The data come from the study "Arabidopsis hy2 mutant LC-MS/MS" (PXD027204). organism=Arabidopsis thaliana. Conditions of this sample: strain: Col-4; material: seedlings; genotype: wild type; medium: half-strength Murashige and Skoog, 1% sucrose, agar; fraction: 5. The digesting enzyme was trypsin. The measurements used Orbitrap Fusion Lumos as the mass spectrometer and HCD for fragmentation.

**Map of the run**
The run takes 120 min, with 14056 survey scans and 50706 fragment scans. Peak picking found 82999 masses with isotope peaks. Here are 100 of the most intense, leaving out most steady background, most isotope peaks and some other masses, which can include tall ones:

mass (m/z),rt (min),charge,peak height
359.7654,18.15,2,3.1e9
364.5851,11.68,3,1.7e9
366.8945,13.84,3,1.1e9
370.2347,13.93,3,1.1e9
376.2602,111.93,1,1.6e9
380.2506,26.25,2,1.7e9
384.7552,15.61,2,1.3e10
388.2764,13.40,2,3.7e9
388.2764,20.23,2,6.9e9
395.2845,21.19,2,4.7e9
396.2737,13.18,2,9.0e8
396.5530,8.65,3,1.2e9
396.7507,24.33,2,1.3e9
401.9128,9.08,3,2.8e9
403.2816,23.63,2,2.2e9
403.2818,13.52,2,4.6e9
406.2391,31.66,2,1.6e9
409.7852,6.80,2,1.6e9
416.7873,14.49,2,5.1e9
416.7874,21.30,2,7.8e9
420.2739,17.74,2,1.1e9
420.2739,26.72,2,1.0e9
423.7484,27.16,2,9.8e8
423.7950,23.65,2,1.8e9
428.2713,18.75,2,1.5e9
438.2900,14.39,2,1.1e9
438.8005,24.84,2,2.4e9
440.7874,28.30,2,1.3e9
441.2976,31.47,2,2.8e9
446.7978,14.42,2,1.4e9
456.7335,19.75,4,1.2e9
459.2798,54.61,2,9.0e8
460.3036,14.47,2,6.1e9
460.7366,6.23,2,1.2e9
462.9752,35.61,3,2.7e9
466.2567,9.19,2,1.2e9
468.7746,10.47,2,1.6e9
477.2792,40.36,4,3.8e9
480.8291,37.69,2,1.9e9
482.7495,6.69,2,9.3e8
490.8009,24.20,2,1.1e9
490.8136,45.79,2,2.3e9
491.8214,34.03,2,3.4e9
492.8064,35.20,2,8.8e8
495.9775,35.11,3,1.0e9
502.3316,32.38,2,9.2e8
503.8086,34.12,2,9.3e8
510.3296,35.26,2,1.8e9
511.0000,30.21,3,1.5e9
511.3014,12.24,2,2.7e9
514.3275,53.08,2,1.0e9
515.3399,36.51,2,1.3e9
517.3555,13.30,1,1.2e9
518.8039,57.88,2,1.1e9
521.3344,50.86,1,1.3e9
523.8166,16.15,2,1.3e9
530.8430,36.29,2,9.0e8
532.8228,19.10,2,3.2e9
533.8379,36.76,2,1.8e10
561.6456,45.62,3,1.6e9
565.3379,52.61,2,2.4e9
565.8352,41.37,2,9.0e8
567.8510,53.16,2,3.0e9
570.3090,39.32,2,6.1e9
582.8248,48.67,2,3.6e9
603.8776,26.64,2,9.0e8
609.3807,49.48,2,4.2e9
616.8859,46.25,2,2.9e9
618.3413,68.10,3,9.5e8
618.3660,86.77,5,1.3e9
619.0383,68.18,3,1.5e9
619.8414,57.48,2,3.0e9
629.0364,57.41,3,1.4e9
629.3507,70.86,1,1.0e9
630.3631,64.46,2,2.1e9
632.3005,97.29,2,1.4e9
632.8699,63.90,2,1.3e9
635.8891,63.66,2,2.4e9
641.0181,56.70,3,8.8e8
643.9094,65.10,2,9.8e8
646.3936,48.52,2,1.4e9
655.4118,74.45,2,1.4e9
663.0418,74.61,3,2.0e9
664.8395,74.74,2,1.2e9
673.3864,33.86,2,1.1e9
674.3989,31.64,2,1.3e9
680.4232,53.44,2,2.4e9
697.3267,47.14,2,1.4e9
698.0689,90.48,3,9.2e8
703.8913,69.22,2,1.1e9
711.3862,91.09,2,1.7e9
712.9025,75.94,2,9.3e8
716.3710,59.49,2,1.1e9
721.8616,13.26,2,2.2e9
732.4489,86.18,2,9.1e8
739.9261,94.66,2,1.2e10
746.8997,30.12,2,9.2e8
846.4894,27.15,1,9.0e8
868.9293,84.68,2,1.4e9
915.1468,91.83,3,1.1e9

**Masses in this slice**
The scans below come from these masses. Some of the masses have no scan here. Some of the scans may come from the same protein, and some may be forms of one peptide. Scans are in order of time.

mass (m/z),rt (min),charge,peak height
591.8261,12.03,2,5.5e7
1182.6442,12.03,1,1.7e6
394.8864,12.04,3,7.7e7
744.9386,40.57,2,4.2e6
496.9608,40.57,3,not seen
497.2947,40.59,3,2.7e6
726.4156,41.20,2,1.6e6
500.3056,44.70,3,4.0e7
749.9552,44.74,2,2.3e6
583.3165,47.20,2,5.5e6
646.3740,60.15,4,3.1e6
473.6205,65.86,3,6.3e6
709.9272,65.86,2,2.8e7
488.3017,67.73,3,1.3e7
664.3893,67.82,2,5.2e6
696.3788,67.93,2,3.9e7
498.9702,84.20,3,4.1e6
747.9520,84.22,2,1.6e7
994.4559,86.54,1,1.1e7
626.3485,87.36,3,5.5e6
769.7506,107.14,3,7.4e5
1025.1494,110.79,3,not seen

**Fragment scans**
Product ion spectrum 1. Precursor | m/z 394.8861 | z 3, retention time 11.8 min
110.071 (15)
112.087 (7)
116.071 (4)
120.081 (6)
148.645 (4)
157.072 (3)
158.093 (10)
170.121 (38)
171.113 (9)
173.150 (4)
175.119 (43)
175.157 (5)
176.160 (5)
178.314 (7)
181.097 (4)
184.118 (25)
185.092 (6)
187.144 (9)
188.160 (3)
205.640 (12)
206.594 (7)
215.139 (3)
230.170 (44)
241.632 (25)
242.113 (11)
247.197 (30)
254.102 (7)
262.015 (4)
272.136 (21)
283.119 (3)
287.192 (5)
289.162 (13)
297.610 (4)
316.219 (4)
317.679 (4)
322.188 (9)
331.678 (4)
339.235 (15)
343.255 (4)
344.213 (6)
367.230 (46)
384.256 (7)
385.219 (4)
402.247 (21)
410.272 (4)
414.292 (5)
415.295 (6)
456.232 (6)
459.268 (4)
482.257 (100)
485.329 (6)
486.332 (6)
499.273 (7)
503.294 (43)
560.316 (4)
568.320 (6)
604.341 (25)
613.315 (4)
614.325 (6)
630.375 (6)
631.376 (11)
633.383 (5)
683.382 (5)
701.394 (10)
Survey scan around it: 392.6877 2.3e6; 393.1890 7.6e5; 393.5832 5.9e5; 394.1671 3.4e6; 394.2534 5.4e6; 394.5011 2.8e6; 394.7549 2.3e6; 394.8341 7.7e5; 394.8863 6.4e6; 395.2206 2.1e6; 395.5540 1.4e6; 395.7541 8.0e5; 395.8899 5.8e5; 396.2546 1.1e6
Marked peaks: 175.119 y1 +R; 289.162 y2 +N; 402.247 y3 +L; 503.294 y4 +T; 604.341 y5 +T; 701.394 y6 +P; 367.230 b1 +(+229.16)-H; 184.118 b1 2+; 482.257 b2 +D; 241.632 b2 2+; 158.093 y1-NH3; 272.136 y2-NH3; 385.219 y3-NH3; 683.382 y6-H2O; 331.678 b4-H2O 2+; 339.235 a1; 187.144 int TL-CO; 215.139 int TL; 110.071 imm(H); 112.087 imm(R-NH3); 230.170 tag ion
Plausible peptides:
* (+229.16)-HDPTTLNR | firm

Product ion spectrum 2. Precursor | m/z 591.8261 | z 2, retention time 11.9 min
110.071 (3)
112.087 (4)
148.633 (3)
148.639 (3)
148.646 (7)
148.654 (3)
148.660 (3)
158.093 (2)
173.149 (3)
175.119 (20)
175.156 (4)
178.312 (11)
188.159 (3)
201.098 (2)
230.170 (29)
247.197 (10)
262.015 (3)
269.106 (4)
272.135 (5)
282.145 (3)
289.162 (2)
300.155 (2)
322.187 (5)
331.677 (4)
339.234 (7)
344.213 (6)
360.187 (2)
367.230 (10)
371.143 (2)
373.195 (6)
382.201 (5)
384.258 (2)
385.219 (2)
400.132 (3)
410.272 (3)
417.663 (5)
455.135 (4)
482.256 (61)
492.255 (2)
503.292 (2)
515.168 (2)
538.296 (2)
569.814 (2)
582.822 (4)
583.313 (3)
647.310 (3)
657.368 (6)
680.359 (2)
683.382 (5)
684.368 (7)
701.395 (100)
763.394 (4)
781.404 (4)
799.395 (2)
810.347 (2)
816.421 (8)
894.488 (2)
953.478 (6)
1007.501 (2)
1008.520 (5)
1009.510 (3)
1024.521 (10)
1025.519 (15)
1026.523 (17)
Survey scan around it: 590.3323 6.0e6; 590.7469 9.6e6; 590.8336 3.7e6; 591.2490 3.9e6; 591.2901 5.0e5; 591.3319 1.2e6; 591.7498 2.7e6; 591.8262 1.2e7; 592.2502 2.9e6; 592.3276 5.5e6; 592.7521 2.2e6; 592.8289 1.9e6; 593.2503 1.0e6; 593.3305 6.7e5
The same neutral mass as scan 1, in a different charge state and at about the same time. Shared peaks include scan 1's b1, b2, y1, y2, y4 and y6.
Marked peaks: 175.119 y1 +R; 289.162 y2 +N; 503.292 y4 +TL; 701.395 y6 +PT; 816.421 y7 +D; 367.230 b1 +(+229.16)-H; 482.256 b2 +D; 680.359 b4 +PT; 781.404 b5 +T; 894.488 b6 +L; 158.093 y1-NH3; 272.135 y2-NH3; 385.219 y3-NH3; 683.382 y6-H2O; 684.368 y6-NH3; 799.395 y7-NH3; 331.677 b4-H2O 2+; 763.394 b5-H2O; 382.201 b5-H2O 2+; 339.234 a1; 582.822 precursor-H2O 2+; 583.313 precursor-NH3 2+; 282.145 int PTT-H2O; 300.155 int PTT; 110.071 imm(H); 112.087 imm(R-NH3); 230.170 tag ion
Plausible peptides:
* (+229.16)-HDPTTLNR | firm

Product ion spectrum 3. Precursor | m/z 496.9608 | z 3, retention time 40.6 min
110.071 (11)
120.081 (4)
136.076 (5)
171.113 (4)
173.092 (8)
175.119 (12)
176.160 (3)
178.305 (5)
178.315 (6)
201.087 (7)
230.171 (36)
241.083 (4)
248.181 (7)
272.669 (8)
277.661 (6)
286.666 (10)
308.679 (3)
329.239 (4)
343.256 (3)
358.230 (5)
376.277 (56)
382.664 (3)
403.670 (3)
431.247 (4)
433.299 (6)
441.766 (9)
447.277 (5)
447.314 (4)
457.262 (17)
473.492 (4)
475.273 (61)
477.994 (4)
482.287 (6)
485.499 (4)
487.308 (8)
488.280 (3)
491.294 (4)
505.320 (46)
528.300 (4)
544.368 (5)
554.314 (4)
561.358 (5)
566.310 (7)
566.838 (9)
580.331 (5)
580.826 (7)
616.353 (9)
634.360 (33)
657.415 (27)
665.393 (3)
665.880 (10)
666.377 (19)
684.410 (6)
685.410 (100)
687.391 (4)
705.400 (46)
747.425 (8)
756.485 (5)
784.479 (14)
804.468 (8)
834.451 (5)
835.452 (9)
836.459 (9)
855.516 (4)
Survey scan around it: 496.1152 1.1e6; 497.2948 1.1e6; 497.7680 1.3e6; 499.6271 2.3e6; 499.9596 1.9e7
Marked peaks: 376.277 y1 +K(+229.16); 505.320 y2 +E; 634.360 y3 +E; 705.400 y4 +A; 804.468 y5 +V; 475.273 b3 +(+229.16)-SGT; 685.410 b5 +PL; 784.479 b6 +V; 855.516 b7 +A; 487.308 y2-H2O; 616.353 y3-H2O; 308.679 y3-H2O 2+; 687.391 y4-H2O; 457.262 b3-H2O; 554.314 b4-H2O; 447.277 a3; 657.415 a5; 756.485 a6; 171.113 int VA; 173.092 int AE-CO; 201.087 int AE; 230.171 tag ion
Plausible peptides:
* (+229.16)-SGTPLVAEEK(+229.16) | firm

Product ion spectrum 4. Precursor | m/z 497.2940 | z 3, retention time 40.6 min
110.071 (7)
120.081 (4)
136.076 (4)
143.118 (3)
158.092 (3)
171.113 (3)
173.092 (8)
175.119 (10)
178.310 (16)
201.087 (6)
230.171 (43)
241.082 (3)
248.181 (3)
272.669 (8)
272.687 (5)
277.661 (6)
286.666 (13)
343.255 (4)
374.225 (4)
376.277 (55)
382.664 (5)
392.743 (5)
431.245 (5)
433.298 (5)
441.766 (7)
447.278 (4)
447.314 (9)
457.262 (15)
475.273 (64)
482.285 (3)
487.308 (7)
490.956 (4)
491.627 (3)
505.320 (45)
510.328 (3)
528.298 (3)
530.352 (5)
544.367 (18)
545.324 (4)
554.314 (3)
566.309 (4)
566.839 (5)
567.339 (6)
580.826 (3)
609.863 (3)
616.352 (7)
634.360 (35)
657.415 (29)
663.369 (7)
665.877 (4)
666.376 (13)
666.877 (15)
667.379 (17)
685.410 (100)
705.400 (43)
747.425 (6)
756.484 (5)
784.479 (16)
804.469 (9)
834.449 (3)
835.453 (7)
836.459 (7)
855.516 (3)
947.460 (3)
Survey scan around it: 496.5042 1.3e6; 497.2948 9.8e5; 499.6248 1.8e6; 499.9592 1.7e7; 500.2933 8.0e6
Marked peaks: 376.277 y1 +K(+229.16); 505.320 y2 +E; 634.360 y3 +E; 705.400 y4 +A; 804.469 y5 +V; 374.225 b2 +(+229.16)-SG; 475.273 b3 +T; 685.410 b5 +PL; 784.479 b6 +V; 855.516 b7 +A; 487.308 y2-H2O; 616.352 y3-H2O; 457.262 b3-H2O; 554.314 b4-H2O; 447.278 a3; 657.415 a5; 756.484 a6; 490.956 precursor-H2O 3+; 143.118 int VA-CO; 171.113 int VA; 173.092 int AE-CO; 201.087 int AE; 230.171 tag ion
Plausible peptides:
* (+229.16)-SGTPLVAEEK(+229.16) at M+1 | firm

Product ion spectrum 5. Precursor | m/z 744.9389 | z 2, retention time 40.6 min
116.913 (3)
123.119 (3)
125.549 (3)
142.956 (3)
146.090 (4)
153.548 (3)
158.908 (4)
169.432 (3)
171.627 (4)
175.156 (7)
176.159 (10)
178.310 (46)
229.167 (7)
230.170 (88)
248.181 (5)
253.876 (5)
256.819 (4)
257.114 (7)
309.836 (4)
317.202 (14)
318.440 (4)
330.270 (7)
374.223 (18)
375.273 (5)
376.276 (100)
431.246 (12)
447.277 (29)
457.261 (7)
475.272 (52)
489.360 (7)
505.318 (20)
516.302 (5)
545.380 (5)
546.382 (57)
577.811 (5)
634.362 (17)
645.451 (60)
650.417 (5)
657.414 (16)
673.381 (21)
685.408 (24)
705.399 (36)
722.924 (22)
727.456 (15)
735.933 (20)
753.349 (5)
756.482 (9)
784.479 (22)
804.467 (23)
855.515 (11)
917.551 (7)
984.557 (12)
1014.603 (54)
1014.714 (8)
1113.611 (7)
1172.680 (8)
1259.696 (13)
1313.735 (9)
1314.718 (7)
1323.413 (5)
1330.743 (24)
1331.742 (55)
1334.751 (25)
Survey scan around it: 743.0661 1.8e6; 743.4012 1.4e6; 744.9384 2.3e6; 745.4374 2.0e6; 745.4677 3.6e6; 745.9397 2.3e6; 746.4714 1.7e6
Same neutral mass as scan 3, in a different charge state and at about the same time. The peaks in common include scan 3's b5, b6, b7, y1, y2, y3, y4 and y5.
Marked peaks: 376.276 y1 +K(+229.16); 505.318 y2 +E; 634.362 y3 +E; 705.399 y4 +A; 804.467 y5 +V; 917.551 y6 +L; 1014.603 y7 +P; 1172.680 y9 +GT; 317.202 b1 +(+229.16)-S; 374.223 b2 +G; 475.272 b3 +T; 685.408 b5 +PL; 784.479 b6 +V; 855.515 b7 +A; 984.557 b8 +E; 457.261 b3-H2O; 447.277 a3; 657.414 a5; 756.482 a6; 735.933 precursor-H2O 2+; 230.170 tag ion
Plausible peptides:
* (+229.16)-SGTPLVAEEK(+229.16) | firm

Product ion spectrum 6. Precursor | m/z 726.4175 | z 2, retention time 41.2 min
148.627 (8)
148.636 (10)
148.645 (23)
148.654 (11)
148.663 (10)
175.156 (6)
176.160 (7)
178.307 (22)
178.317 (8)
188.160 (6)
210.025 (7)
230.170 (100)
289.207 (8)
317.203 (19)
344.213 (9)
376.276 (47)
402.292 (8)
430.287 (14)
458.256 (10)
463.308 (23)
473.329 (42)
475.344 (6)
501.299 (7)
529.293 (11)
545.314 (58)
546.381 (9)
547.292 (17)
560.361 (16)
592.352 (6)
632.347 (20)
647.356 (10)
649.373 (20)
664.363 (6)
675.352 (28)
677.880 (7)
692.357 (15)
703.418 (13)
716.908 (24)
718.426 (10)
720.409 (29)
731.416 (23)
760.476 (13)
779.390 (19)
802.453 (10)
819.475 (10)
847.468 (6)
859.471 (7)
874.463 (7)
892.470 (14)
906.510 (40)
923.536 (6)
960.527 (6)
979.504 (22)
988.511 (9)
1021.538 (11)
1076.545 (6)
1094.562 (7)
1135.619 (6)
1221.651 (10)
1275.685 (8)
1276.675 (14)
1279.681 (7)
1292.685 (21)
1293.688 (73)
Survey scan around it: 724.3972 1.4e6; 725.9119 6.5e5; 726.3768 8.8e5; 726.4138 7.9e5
Marked peaks: 376.276 y1 +K(+229.16); 473.329 y2 +P; 560.361 y3 +S; 760.476 y5 +SL; 923.536 y6 +Y; 344.213 b1 +(+229.16)-N; 458.256 b2 +N; 529.293 b3 +A; 692.357 b4 +Y; 779.390 b5 +S; 892.470 b6 +L; 979.504 b7 +S; 906.510 y6-NH3; 874.463 b6-H2O; 501.299 a3; 664.363 a4; 230.170 tag ion
Plausible peptides:
* (+229.16)-NNAYSLSPK(+229.16) | firm

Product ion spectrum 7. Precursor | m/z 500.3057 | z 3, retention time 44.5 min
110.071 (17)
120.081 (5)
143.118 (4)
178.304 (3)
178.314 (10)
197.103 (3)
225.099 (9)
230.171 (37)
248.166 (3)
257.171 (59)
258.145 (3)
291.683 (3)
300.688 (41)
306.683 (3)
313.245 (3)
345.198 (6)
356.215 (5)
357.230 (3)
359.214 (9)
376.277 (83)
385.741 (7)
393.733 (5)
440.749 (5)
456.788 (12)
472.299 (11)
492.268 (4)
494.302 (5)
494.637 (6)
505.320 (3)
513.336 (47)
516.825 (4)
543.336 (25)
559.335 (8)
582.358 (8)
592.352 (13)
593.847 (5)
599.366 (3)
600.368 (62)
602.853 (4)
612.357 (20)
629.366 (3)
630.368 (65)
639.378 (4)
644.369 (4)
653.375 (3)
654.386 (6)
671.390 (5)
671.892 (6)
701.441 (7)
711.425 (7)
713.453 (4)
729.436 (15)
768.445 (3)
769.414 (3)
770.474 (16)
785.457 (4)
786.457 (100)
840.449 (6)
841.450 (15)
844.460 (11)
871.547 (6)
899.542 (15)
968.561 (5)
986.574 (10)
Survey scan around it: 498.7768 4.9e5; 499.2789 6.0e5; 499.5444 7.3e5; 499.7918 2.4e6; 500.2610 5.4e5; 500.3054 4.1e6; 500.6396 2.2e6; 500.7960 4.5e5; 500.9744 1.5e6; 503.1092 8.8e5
Marked peaks: 376.277 y1 +K(+229.16); 513.336 y2 +H; 257.171 y2 2+; 600.368 y3 +S; 300.688 y3 2+; 713.453 y4 +I; 357.230 y4 2+; 770.474 y5 +G; 385.741 y5 2+; 359.214 b1 +(+229.16)-E; 472.299 b2 +L; 543.336 b3 +A; 630.368 b4 +S; 729.436 b5 +V; 786.457 b6 +G; 899.542 b7 +I; 986.574 b8 +S; 582.358 y3-H2O; 291.683 y3-H2O 2+; 612.357 b4-H2O; 711.425 b5-H2O; 768.445 b6-H2O; 968.561 b8-H2O; 701.441 a5; 871.547 a7; 494.302 precursor-H2O 3+; 197.103 int SH-CO; 225.099 int SH; 258.145 int ASV; 110.071 imm(H); 230.171 tag ion; 494.637 precursor-H2O 3+ isotope
Plausible peptides:
* (+229.16)-ELASVGISHK(+229.16) | firm

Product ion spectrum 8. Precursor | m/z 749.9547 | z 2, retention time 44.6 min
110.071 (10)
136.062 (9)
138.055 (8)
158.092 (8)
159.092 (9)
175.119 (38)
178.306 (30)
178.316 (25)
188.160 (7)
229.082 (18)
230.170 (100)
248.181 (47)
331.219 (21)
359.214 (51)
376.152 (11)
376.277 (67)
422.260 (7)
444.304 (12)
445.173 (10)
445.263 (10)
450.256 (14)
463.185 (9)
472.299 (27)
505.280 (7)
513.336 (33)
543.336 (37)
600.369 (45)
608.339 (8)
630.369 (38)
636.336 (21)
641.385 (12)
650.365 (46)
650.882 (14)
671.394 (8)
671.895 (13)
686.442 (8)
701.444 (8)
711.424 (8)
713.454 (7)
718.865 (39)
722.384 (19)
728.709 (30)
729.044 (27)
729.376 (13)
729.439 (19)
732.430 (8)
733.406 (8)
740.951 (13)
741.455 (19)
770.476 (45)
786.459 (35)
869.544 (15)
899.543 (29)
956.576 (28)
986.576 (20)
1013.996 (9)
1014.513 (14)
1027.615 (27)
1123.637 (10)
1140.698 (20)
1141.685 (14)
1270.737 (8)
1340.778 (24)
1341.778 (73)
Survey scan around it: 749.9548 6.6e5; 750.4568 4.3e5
The same neutral mass as scan 7, in a different charge state and at about the same time. Recurring here: that scan's b6, b7, b8, y1, y2, y3, y4 and y5.
Marked peaks: 376.277 y1 +K(+229.16); 513.336 y2 +H; 600.369 y3 +S; 713.454 y4 +I; 770.476 y5 +G; 869.544 y6 +V; 956.576 y7 +S; 1027.615 y8 +A; 1140.698 y9 +L; 359.214 b1 +(+229.16)-E; 472.299 b2 +L; 543.336 b3 +A; 630.369 b4 +S; 729.439 b5 +V; 786.459 b6 +G; 899.543 b7 +I; 986.576 b8 +S; 1123.637 b9 +H; 711.424 b5-H2O; 331.219 a1; 444.304 a2; 701.444 a5; 740.951 precursor-H2O 2+; 110.071 imm(H); 230.170 tag ion; 741.455 precursor-H2O 2+ isotope
Plausible peptides:
* (+229.16)-ELASVGISHK(+229.16) | firm

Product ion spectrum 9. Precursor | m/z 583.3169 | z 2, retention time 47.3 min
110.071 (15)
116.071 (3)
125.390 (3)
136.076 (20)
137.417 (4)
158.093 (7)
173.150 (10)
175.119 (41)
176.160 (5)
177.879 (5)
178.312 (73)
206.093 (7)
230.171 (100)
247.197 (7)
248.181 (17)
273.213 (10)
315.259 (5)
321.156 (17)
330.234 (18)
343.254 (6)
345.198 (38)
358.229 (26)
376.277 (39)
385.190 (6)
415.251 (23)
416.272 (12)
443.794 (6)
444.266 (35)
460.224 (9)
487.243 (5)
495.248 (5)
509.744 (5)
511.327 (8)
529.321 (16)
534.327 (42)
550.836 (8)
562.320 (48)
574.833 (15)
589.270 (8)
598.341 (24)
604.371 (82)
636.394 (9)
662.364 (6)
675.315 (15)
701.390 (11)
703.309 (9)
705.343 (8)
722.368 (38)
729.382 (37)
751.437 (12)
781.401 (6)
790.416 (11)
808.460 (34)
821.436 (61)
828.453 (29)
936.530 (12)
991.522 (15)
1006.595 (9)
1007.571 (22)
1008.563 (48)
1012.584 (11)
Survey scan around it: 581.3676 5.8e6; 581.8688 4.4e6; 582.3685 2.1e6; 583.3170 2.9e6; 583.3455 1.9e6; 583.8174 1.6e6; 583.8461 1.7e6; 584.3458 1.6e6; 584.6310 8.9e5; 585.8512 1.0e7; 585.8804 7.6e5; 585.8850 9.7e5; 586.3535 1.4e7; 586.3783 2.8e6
Marked peaks: 175.119 y1 +R; 722.368 y6; 821.436 y7 +V; 345.198 b1 +(+229.16)-D; 444.266 b2 +V; 598.341 b4 +PG; 729.382 b5 +M; 828.453 b6 +V; 991.522 b7 +Y; 158.093 y1-NH3; 321.156 y2-NH3; 705.343 y6-NH3; 416.272 a2; 701.390 a5; 385.190 int VPGM; 136.076 imm(Y); 230.171 tag ion
Plausible peptides:
* (+229.16)-DVPGMVYR | firm

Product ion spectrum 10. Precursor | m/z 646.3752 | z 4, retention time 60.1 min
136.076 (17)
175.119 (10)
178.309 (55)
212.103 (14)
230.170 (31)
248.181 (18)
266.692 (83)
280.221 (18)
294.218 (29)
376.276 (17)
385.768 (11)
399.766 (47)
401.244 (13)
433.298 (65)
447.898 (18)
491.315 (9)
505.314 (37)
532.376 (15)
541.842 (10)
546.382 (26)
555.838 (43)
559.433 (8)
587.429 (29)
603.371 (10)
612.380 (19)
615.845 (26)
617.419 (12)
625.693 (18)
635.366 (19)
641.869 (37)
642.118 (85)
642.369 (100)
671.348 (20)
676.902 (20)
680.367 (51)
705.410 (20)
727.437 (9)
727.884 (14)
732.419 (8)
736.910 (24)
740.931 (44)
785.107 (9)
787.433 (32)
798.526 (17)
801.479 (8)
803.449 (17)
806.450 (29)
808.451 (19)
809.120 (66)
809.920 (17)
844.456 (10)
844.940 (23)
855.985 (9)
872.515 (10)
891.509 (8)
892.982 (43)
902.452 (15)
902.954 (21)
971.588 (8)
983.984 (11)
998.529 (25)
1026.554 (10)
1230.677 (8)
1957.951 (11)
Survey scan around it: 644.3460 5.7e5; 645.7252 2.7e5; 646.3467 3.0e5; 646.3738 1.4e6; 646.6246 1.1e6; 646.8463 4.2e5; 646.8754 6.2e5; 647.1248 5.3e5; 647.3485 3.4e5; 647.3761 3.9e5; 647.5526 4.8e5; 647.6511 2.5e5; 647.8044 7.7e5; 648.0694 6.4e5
Marked peaks: 175.119 y1 +R; 532.376 y2 +K(+229.16); 266.692 y2 2+; 801.479 y5 +GPD; 401.244 y5 2+; 872.515 y6 +A; 971.588 y7 +V; 1230.677 y10 +GAM; 615.845 y10 2+; 680.367 y11 2+ +E; 736.910 y12 2+ +I; 787.433 y13 2+ +T; 844.456 y14 2+ +N; 892.982 y15 2+ +P; 998.529 y17 2+ +PN; 587.429 b1 +(+229.16)-K(+229.16); 294.218 b1 2+; 798.526 b3 +PN; 399.766 b3 2+; 505.314 b5 2+ +PN; 555.838 b6 2+ +T; 612.380 b7 2+ +I; 676.902 b8 2+ +E; 705.410 b9 2+ +G; 740.931 b10 2+ +A; 806.450 b11 2+ +M; 855.985 b12 2+ +V; 891.509 b13 2+ +A; 727.437 y4-NH3; 603.371 b7-H2O 2+; 732.419 b10-NH3 2+; 559.433 a1; 641.869 precursor-H2O 4+; 642.118 precursor-NH3 4+; 212.103 int PN; 230.170 tag ion; 642.369 precursor-NH3 4+ isotope
Plausible peptides:
* (+229.16)-K(+229.16)PNPNTIEGAMVAGPDK(+229.16)R | firm

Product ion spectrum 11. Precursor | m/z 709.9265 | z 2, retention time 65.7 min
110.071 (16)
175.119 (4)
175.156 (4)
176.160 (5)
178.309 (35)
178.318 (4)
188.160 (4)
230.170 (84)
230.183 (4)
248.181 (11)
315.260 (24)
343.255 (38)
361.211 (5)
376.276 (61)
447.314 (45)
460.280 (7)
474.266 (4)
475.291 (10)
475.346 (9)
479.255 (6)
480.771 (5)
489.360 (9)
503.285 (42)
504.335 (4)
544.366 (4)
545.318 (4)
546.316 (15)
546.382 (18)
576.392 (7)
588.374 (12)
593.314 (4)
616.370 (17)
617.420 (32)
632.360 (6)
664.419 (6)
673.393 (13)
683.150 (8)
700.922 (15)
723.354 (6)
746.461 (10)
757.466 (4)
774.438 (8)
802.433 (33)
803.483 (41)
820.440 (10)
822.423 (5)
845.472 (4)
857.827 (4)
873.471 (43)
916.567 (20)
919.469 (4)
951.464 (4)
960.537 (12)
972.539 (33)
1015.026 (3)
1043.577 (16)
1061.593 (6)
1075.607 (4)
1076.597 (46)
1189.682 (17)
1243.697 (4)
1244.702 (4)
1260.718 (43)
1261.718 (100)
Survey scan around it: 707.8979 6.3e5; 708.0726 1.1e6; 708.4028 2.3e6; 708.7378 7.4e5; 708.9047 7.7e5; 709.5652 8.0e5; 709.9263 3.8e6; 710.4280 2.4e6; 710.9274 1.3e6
Marked peaks: 376.276 y1 +K(+229.16); 447.314 y2 +A; 546.382 y3 +V; 617.420 y4 +A; 746.461 y5 +E; 803.483 y6 +G; 916.567 y7 +L; 1076.597 y8 +C(+57.02); 343.255 b1 +(+229.16)-L; 503.285 b2 +C(+57.02); 616.370 b3 +L; 673.393 b4 +G; 802.433 b5 +E; 873.471 b6 +A; 972.539 b7 +V; 1043.577 b8 +A; 315.260 a1; 475.291 a2; 588.374 a3; 774.438 a5; 845.472 a6; 700.922 precursor-H2O 2+; 230.170 tag ion
Plausible peptides:
* (+229.16)-LC(+57.02)LGEAVAK(+229.16) | firm

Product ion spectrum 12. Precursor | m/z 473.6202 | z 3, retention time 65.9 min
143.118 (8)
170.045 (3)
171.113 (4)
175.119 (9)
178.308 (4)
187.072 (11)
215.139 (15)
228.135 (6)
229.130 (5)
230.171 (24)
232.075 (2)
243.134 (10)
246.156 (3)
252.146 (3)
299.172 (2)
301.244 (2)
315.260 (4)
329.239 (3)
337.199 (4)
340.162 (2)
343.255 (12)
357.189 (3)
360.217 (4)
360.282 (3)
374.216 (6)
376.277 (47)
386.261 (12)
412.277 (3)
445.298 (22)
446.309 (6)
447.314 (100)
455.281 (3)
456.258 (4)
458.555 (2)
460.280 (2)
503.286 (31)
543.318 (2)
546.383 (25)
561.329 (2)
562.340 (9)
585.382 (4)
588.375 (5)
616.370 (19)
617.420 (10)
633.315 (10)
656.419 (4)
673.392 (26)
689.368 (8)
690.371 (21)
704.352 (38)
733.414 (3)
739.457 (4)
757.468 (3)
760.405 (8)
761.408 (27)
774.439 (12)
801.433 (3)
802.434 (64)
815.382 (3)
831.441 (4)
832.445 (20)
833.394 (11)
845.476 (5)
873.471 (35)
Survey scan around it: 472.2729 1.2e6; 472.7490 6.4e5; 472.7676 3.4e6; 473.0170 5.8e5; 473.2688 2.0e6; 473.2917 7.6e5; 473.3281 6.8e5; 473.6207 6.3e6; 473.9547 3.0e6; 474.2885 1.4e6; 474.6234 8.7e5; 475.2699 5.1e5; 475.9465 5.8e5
The same neutral mass as scan 11, in a different charge state and at about the same time. The peaks in common include that scan's b3, b4, b5, b6, y1, y2, y3 and y4.
Marked peaks: 376.277 y1 +K(+229.16); 447.314 y2 +A; 546.383 y3 +V; 617.420 y4 +A; 343.255 b1 +(+229.16)-L; 503.286 b2 +C(+57.02); 616.370 b3 +L; 673.392 b4 +G; 802.434 b5 +E; 873.471 b6 +A; 315.260 a1; 588.375 a3; 774.439 a5; 845.476 a6; 143.118 int LG-CO; 171.113 int LG; 187.072 int GE; 230.171 tag ion
Plausible peptides:
* (+229.16)-LC(+57.02)LGEAVAK(+229.16) | firm

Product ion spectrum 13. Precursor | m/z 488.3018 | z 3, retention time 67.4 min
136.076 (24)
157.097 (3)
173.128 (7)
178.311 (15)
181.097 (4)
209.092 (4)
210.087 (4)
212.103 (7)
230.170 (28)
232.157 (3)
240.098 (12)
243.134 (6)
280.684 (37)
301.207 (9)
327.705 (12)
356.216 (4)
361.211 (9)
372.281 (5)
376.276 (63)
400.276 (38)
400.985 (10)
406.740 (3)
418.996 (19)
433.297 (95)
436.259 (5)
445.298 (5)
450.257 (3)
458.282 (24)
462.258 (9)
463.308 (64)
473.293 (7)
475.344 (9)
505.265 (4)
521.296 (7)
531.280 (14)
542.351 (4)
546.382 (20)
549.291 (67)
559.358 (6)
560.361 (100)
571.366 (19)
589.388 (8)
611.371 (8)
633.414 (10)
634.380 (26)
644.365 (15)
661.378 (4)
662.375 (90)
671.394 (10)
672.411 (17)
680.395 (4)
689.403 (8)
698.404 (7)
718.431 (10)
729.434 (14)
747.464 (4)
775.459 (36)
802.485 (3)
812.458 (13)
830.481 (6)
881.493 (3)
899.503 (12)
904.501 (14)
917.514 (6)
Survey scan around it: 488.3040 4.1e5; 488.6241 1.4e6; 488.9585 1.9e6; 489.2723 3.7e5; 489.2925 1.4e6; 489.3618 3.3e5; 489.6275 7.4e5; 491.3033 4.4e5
Marked peaks: 376.276 y1 +K(+229.16); 433.297 y2 +G; 546.382 y3 +I; 633.414 y4 +S; 458.282 b2 +(+229.16)-ID; 571.366 b3 +I; 672.411 b4 +T; 729.434 b5 +G; 830.481 b6 +T; 917.514 b7 +S; 899.503 b7-H2O; 230.170 tag ion
Plausible peptides:
* (+229.16)-IDITGTSIGK(+229.16) | firm
Likely interfering peptide: (+229.16)-MTSILEPSK(+229.16)/3 at m/z 488.62, with 462.258 b2; 463.308 y2; 549.291 b3; 560.361 y3; 662.375 b4; 689.403 y4; 775.459 b5; 802.485 y5; 904.501 b6

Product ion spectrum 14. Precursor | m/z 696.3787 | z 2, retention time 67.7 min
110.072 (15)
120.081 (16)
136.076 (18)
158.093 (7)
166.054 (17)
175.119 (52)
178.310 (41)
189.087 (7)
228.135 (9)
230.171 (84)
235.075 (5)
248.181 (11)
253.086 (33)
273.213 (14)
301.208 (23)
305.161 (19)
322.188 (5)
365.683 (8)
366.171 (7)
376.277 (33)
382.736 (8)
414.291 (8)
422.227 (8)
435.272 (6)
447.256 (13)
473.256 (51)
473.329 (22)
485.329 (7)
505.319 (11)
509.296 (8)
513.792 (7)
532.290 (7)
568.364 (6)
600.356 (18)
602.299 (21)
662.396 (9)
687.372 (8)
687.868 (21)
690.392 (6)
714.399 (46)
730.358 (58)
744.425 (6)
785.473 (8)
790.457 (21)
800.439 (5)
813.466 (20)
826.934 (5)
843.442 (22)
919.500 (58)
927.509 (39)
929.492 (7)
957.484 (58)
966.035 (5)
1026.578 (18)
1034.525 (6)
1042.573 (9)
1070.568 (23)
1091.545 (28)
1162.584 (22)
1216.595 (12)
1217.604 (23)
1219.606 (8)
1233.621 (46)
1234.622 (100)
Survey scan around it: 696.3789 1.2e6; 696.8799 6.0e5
Marked peaks: 175.119 y1 +R; 322.188 y2 +F; 435.272 y3 +L; 662.396 y5 +LN; 790.457 y6 +Q; 919.500 y7 +E; 1034.525 y8 +D; 1091.545 y9 +G; 301.208 b1 +(+229.16)-A; 473.256 b3 +GD; 602.299 b4 +E; 730.358 b5 +Q; 843.442 b6 +L; 957.484 b7 +N; 1070.568 b8 +L; 158.093 y1-NH3; 305.161 y2-NH3; 532.290 y4-NH3; 273.213 a1; 929.492 a7; 1042.573 a8; 687.372 precursor-H2O 2+; 687.868 precursor-NH3 2+; 228.135 int LN; 120.081 imm(F); 230.171 tag ion
Plausible peptides:
* (+229.16)-AGDEQLNLFR | firm

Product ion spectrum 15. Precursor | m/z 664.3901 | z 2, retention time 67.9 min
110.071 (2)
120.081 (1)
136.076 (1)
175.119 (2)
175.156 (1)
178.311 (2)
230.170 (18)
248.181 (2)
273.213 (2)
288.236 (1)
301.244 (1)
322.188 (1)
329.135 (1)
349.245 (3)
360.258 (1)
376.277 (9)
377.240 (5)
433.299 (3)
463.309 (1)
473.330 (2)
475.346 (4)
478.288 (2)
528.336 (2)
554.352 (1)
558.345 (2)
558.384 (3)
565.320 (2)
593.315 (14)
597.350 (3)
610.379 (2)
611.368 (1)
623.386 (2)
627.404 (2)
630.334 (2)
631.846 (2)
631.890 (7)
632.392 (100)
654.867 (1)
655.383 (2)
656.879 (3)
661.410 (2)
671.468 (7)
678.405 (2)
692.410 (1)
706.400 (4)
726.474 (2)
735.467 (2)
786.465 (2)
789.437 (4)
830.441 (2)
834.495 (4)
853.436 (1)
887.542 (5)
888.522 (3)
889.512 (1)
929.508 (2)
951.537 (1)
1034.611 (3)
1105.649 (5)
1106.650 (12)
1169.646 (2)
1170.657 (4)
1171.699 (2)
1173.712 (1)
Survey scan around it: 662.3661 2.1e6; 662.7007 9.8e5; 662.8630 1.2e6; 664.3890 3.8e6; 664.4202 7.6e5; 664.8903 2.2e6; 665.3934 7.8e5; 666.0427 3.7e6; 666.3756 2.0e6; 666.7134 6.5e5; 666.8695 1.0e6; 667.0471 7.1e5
Marked peaks: 376.277 y1 +K(+229.16); 475.346 y2 +V; 735.467 y4 +LM(+15.99); 951.537 y6 +TD; 377.240 b1 +(+229.16)-F; 478.288 b2 +T; 593.315 b3 +D; 706.400 b4 +L; 853.436 b5 +M(+15.99); 558.384 y3-CH4SO; 671.468 y4-CH4SO; 887.542 y6-CH4SO; 789.437 b5-CH4SO; 349.245 a1; 565.320 a3; 678.405 a4; 632.392 precursor-CH4SO 2+; 655.383 precursor-H2O 2+; 120.081 imm(F); 230.170 tag ion
Plausible peptides:
* (+229.16)-FTDLM(+15.99)VK(+229.16) | firm

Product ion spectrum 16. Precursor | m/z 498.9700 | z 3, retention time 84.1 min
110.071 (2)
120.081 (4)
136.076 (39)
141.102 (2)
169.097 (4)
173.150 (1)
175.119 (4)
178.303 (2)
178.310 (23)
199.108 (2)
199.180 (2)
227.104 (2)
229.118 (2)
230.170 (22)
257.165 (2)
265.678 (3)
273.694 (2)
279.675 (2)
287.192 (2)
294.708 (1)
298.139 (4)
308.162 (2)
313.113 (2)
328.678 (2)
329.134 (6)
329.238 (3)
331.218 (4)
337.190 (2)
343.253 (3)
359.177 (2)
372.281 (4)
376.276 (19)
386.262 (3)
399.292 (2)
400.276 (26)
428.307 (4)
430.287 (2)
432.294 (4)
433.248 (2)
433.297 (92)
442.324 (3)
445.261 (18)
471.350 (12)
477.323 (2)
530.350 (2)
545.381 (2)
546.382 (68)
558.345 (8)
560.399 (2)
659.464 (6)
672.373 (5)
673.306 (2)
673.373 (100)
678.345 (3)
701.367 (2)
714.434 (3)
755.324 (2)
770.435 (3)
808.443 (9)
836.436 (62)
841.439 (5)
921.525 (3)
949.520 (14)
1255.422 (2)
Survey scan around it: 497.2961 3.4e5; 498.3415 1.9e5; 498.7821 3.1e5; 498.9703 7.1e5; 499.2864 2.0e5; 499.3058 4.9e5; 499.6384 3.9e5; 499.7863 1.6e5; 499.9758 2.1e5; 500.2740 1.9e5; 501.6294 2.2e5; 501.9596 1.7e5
Marked peaks: 376.276 y1 +K(+229.16); 433.297 y2 +G; 546.382 y3 +L; 273.694 y3 2+; 659.464 y4 +I; 445.261 b2 +(+229.16)-SQ; 558.345 b3 +I; 673.373 b4 +D; 836.436 b5 +Y; 949.520 b6 +I; 530.350 a3; 808.443 a5; 921.525 a6; 229.118 int ID; 136.076 imm(Y); 230.170 tag ion
Plausible peptides:
* (+229.16)-SQIDYILGK(+229.16) | firm

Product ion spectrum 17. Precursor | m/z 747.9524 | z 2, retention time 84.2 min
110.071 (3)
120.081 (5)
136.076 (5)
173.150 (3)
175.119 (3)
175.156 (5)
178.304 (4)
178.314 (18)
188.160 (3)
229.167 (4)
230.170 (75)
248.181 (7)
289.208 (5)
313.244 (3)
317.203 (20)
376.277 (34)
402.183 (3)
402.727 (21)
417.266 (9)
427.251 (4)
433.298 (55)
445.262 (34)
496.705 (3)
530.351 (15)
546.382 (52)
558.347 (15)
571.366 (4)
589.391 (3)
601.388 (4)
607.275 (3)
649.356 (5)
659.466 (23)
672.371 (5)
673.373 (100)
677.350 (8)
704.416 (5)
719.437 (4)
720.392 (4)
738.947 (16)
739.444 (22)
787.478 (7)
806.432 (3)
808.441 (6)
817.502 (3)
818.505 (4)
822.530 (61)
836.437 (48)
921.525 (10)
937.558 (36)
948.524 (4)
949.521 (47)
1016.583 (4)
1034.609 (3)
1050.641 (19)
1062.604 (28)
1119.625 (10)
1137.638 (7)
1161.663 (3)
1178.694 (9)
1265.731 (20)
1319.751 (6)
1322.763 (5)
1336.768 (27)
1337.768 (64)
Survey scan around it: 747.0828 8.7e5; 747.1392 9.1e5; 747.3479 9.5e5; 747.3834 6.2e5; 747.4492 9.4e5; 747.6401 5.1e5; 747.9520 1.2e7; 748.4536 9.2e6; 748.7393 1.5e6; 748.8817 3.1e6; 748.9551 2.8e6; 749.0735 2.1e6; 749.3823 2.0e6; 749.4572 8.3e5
Same neutral mass as scan 16, in a different charge state and at about the same time. Recurring here: scan 16's b3, b4, b5, b6, y1, y2, y3 and y4.
Marked peaks: 376.277 y1 +K(+229.16); 433.298 y2 +G; 546.382 y3 +L; 659.466 y4 +I; 822.530 y5 +Y; 937.558 y6 +D; 1050.641 y7 +I; 1178.694 y8 +Q; 317.203 b1 +(+229.16)-S; 445.262 b2 +Q; 558.347 b3 +I; 673.373 b4 +D; 836.437 b5 +Y; 949.521 b6 +I; 1062.604 b7 +L; 1119.625 b8 +G; 427.251 b2-H2O; 289.208 a1; 417.266 a2; 530.351 a3; 808.441 a5; 921.525 a6; 1034.609 a7; 738.947 precursor-H2O 2+; 739.444 precursor-NH3 2+; 136.076 imm(Y); 230.170 tag ion
Plausible peptides:
* (+229.16)-SQIDYILGK(+229.16) | firm

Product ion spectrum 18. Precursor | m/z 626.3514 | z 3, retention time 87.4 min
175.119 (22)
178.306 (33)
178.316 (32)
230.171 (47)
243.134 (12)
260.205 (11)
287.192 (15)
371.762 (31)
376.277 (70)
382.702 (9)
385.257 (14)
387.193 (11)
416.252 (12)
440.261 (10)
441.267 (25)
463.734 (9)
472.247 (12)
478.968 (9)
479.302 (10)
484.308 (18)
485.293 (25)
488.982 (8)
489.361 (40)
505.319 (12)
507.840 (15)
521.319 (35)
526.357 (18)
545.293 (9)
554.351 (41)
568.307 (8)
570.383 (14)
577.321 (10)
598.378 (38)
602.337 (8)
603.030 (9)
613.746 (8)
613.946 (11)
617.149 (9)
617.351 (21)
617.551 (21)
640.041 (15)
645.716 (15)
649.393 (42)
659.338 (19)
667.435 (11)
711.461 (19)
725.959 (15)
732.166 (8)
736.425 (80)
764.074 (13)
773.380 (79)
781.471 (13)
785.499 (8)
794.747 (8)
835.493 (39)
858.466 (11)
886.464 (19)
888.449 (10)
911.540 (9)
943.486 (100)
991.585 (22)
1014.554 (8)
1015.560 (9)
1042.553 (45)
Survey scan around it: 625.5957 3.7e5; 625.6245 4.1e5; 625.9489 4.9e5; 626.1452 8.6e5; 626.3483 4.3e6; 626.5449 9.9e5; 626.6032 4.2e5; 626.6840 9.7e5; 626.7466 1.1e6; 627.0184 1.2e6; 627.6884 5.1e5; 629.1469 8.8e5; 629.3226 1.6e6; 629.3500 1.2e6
Marked peaks: 376.277 y1 +K(+229.16); 489.361 y2 +L; 649.393 y3 +C(+57.02); 736.425 y4 +S; 835.493 y5 +V; 991.585 y7 +GV; 416.252 b1 +(+229.16)-W; 545.293 b2 +E; 659.338 b3 +N; 773.380 b4 +N; 886.464 b5 +I; 943.486 b6 +G; 1042.553 b7 +V; 858.466 a5; 1014.554 a7; 230.171 tag ion; 1015.560 a7 isotope
Plausible peptides:
* (+229.16)-WENNIGVVSC(+57.02)LK(+229.16) | firm

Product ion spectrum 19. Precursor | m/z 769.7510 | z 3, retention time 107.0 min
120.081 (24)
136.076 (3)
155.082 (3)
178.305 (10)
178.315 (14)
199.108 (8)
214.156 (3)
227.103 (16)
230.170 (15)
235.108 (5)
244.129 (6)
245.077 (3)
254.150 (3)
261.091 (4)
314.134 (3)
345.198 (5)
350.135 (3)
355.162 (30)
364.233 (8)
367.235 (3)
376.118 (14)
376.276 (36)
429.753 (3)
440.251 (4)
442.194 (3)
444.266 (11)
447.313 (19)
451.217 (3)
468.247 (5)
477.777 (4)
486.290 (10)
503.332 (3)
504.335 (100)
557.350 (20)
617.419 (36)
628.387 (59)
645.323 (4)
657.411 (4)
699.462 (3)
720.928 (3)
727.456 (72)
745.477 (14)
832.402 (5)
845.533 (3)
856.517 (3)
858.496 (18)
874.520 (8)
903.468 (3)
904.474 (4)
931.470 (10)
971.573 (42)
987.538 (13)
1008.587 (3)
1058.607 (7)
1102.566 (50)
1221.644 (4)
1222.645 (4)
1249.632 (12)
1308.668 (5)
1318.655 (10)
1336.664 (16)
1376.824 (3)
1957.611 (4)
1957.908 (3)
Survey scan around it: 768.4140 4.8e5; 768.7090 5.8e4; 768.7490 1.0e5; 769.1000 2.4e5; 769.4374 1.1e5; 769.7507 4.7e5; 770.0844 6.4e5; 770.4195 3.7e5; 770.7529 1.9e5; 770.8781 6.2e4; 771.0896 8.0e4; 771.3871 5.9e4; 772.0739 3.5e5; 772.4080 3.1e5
Marked peaks: 376.276 y1 +K(+229.16); 447.313 y2 +A; 504.335 y3 +G; 617.419 y4 +L; 745.477 y5 +Q; 874.520 y6 +E; 971.573 y7 +P; 486.290 y7 2+; 1058.607 y8 +S; 345.198 b1 +(+229.16)-D; 444.266 b2 +V; 557.350 b3 +L; 628.387 b4 +A; 727.456 b5 +V; 858.496 b6 +M; 987.538 b7 +E; 1102.566 b8 +D; 1249.632 b9 +F; 1336.664 b10 +S; 856.517 y6-H2O; 477.777 y7-NH3 2+; 1318.655 b10-H2O; 699.462 a5; 1221.644 a9; 1308.668 a10; 199.108 int PE-CO; 227.103 int PE; 235.108 int FS; 245.077 int ED; 261.091 int ME; 314.134 int SPE; 350.135 int DFS; 355.162 int PEQ; 376.118 int MED; 442.194 int SPEQ; 468.247 int PEQL; 120.081 imm(F); 230.170 tag ion; 1222.645 a9 isotope
Plausible peptides:
* (+229.16)-DVLAVMEDFSPEQLGAK(+229.16) | firm
Likely interfering peptide: (+229.16)-ATNNDSVPGVLYDLLQK(+229.16)/3 at m/z 769.10, with 832.402 b6; 845.533 y5; 931.470 b7; 1008.587 y6

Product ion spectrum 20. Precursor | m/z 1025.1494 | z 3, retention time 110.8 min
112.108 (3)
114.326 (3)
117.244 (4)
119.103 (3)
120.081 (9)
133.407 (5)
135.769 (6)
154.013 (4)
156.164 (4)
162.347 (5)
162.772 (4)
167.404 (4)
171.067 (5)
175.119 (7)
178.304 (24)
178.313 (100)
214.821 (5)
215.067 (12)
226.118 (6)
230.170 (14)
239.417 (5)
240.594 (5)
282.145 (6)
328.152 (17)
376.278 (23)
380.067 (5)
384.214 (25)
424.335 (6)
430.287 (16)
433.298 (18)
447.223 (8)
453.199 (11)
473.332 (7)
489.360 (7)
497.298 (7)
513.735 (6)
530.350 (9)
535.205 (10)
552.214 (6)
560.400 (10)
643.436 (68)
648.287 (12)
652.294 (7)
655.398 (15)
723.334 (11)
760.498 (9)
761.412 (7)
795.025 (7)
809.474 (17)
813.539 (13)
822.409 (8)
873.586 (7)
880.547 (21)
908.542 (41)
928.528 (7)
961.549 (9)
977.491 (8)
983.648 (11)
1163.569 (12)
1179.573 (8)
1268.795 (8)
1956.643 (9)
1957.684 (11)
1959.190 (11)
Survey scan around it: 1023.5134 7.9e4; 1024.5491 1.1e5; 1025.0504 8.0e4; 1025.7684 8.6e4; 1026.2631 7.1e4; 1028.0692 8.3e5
Marked peaks: no assignments
Plausible peptides: not identified

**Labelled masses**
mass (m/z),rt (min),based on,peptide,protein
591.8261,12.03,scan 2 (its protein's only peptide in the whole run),(+229.16)-HDPTTLNR,MSRA1 (or a close relative) (rests on one peptide)
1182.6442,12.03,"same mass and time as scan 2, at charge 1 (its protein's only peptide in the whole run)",(+229.16)-HDPTTLNR,MSRA1 (or a close relative) (rests on one peptide)
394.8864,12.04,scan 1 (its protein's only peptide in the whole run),(+229.16)-HDPTTLNR,MSRA1 (or a close relative) (rests on one peptide)
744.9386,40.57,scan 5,(+229.16)-SGTPLVAEEK(+229.16),At1g29880
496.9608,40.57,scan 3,(+229.16)-SGTPLVAEEK(+229.16),At1g29880
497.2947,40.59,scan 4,(+229.16)-SGTPLVAEEK(+229.16) at M+1,At1g29880
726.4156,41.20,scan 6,(+229.16)-NNAYSLSPK(+229.16),BGAL6
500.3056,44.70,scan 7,(+229.16)-ELASVGISHK(+229.16),At1g29880
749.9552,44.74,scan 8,(+229.16)-ELASVGISHK(+229.16),At1g29880
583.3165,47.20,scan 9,(+229.16)-DVPGMVYR,BGAL6
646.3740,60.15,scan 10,(+229.16)-K(+229.16)PNPNTIEGAMVAGPDK(+229.16)R,KOR
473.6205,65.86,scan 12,(+229.16)-LC(+57.02)LGEAVAK(+229.16),At1g29880 (or a close relative)
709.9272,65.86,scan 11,(+229.16)-LC(+57.02)LGEAVAK(+229.16),At1g29880 (or a close relative)
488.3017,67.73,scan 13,(+229.16)-IDITGTSIGK(+229.16),At1g29880
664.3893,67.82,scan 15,(+229.16)-FTDLM(+15.99)VK(+229.16),At1g29880 (or a close relative)
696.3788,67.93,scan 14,(+229.16)-AGDEQLNLFR,At1g29880
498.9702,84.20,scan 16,(+229.16)-SQIDYILGK(+229.16),KOR (or a close relative)
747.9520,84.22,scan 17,(+229.16)-SQIDYILGK(+229.16),KOR (or a close relative)
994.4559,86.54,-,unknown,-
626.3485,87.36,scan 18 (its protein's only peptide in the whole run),(+229.16)-WENNIGVVSC(+57.02)LK(+229.16),APRF1 (rests on one peptide)
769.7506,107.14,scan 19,(+229.16)-DVLAVMEDFSPEQLGAK(+229.16),At1g29880
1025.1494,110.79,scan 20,unknown,-

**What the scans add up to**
- Scans 3, 4, 5, 7, 8, 11, 12, 13, 14, 15 and 19: 7 peptides of Glycine--tRNA ligase, mitochondrial 1 (At1g29880, O23627). These scans cover residues 194-200, 238-254, 387-395, 473-482, 599-608 and 639-658 of its 729 residues. 2 of the peptides could also come from a close relative.
- Scans 6 and 9: 2 peptides of Beta-galactosidase 6 (BGAL6, Q9FFN4). These scans cover residues 139-146 and 396-404 of its 718 residues.
- Scans 10, 16 and 17: 2 peptides of Endoglucanase 25 (KOR, Q38890). These scans cover residues 485-493 and 539-556 of its 621 residues. 1 of the peptides could also come from a close relative.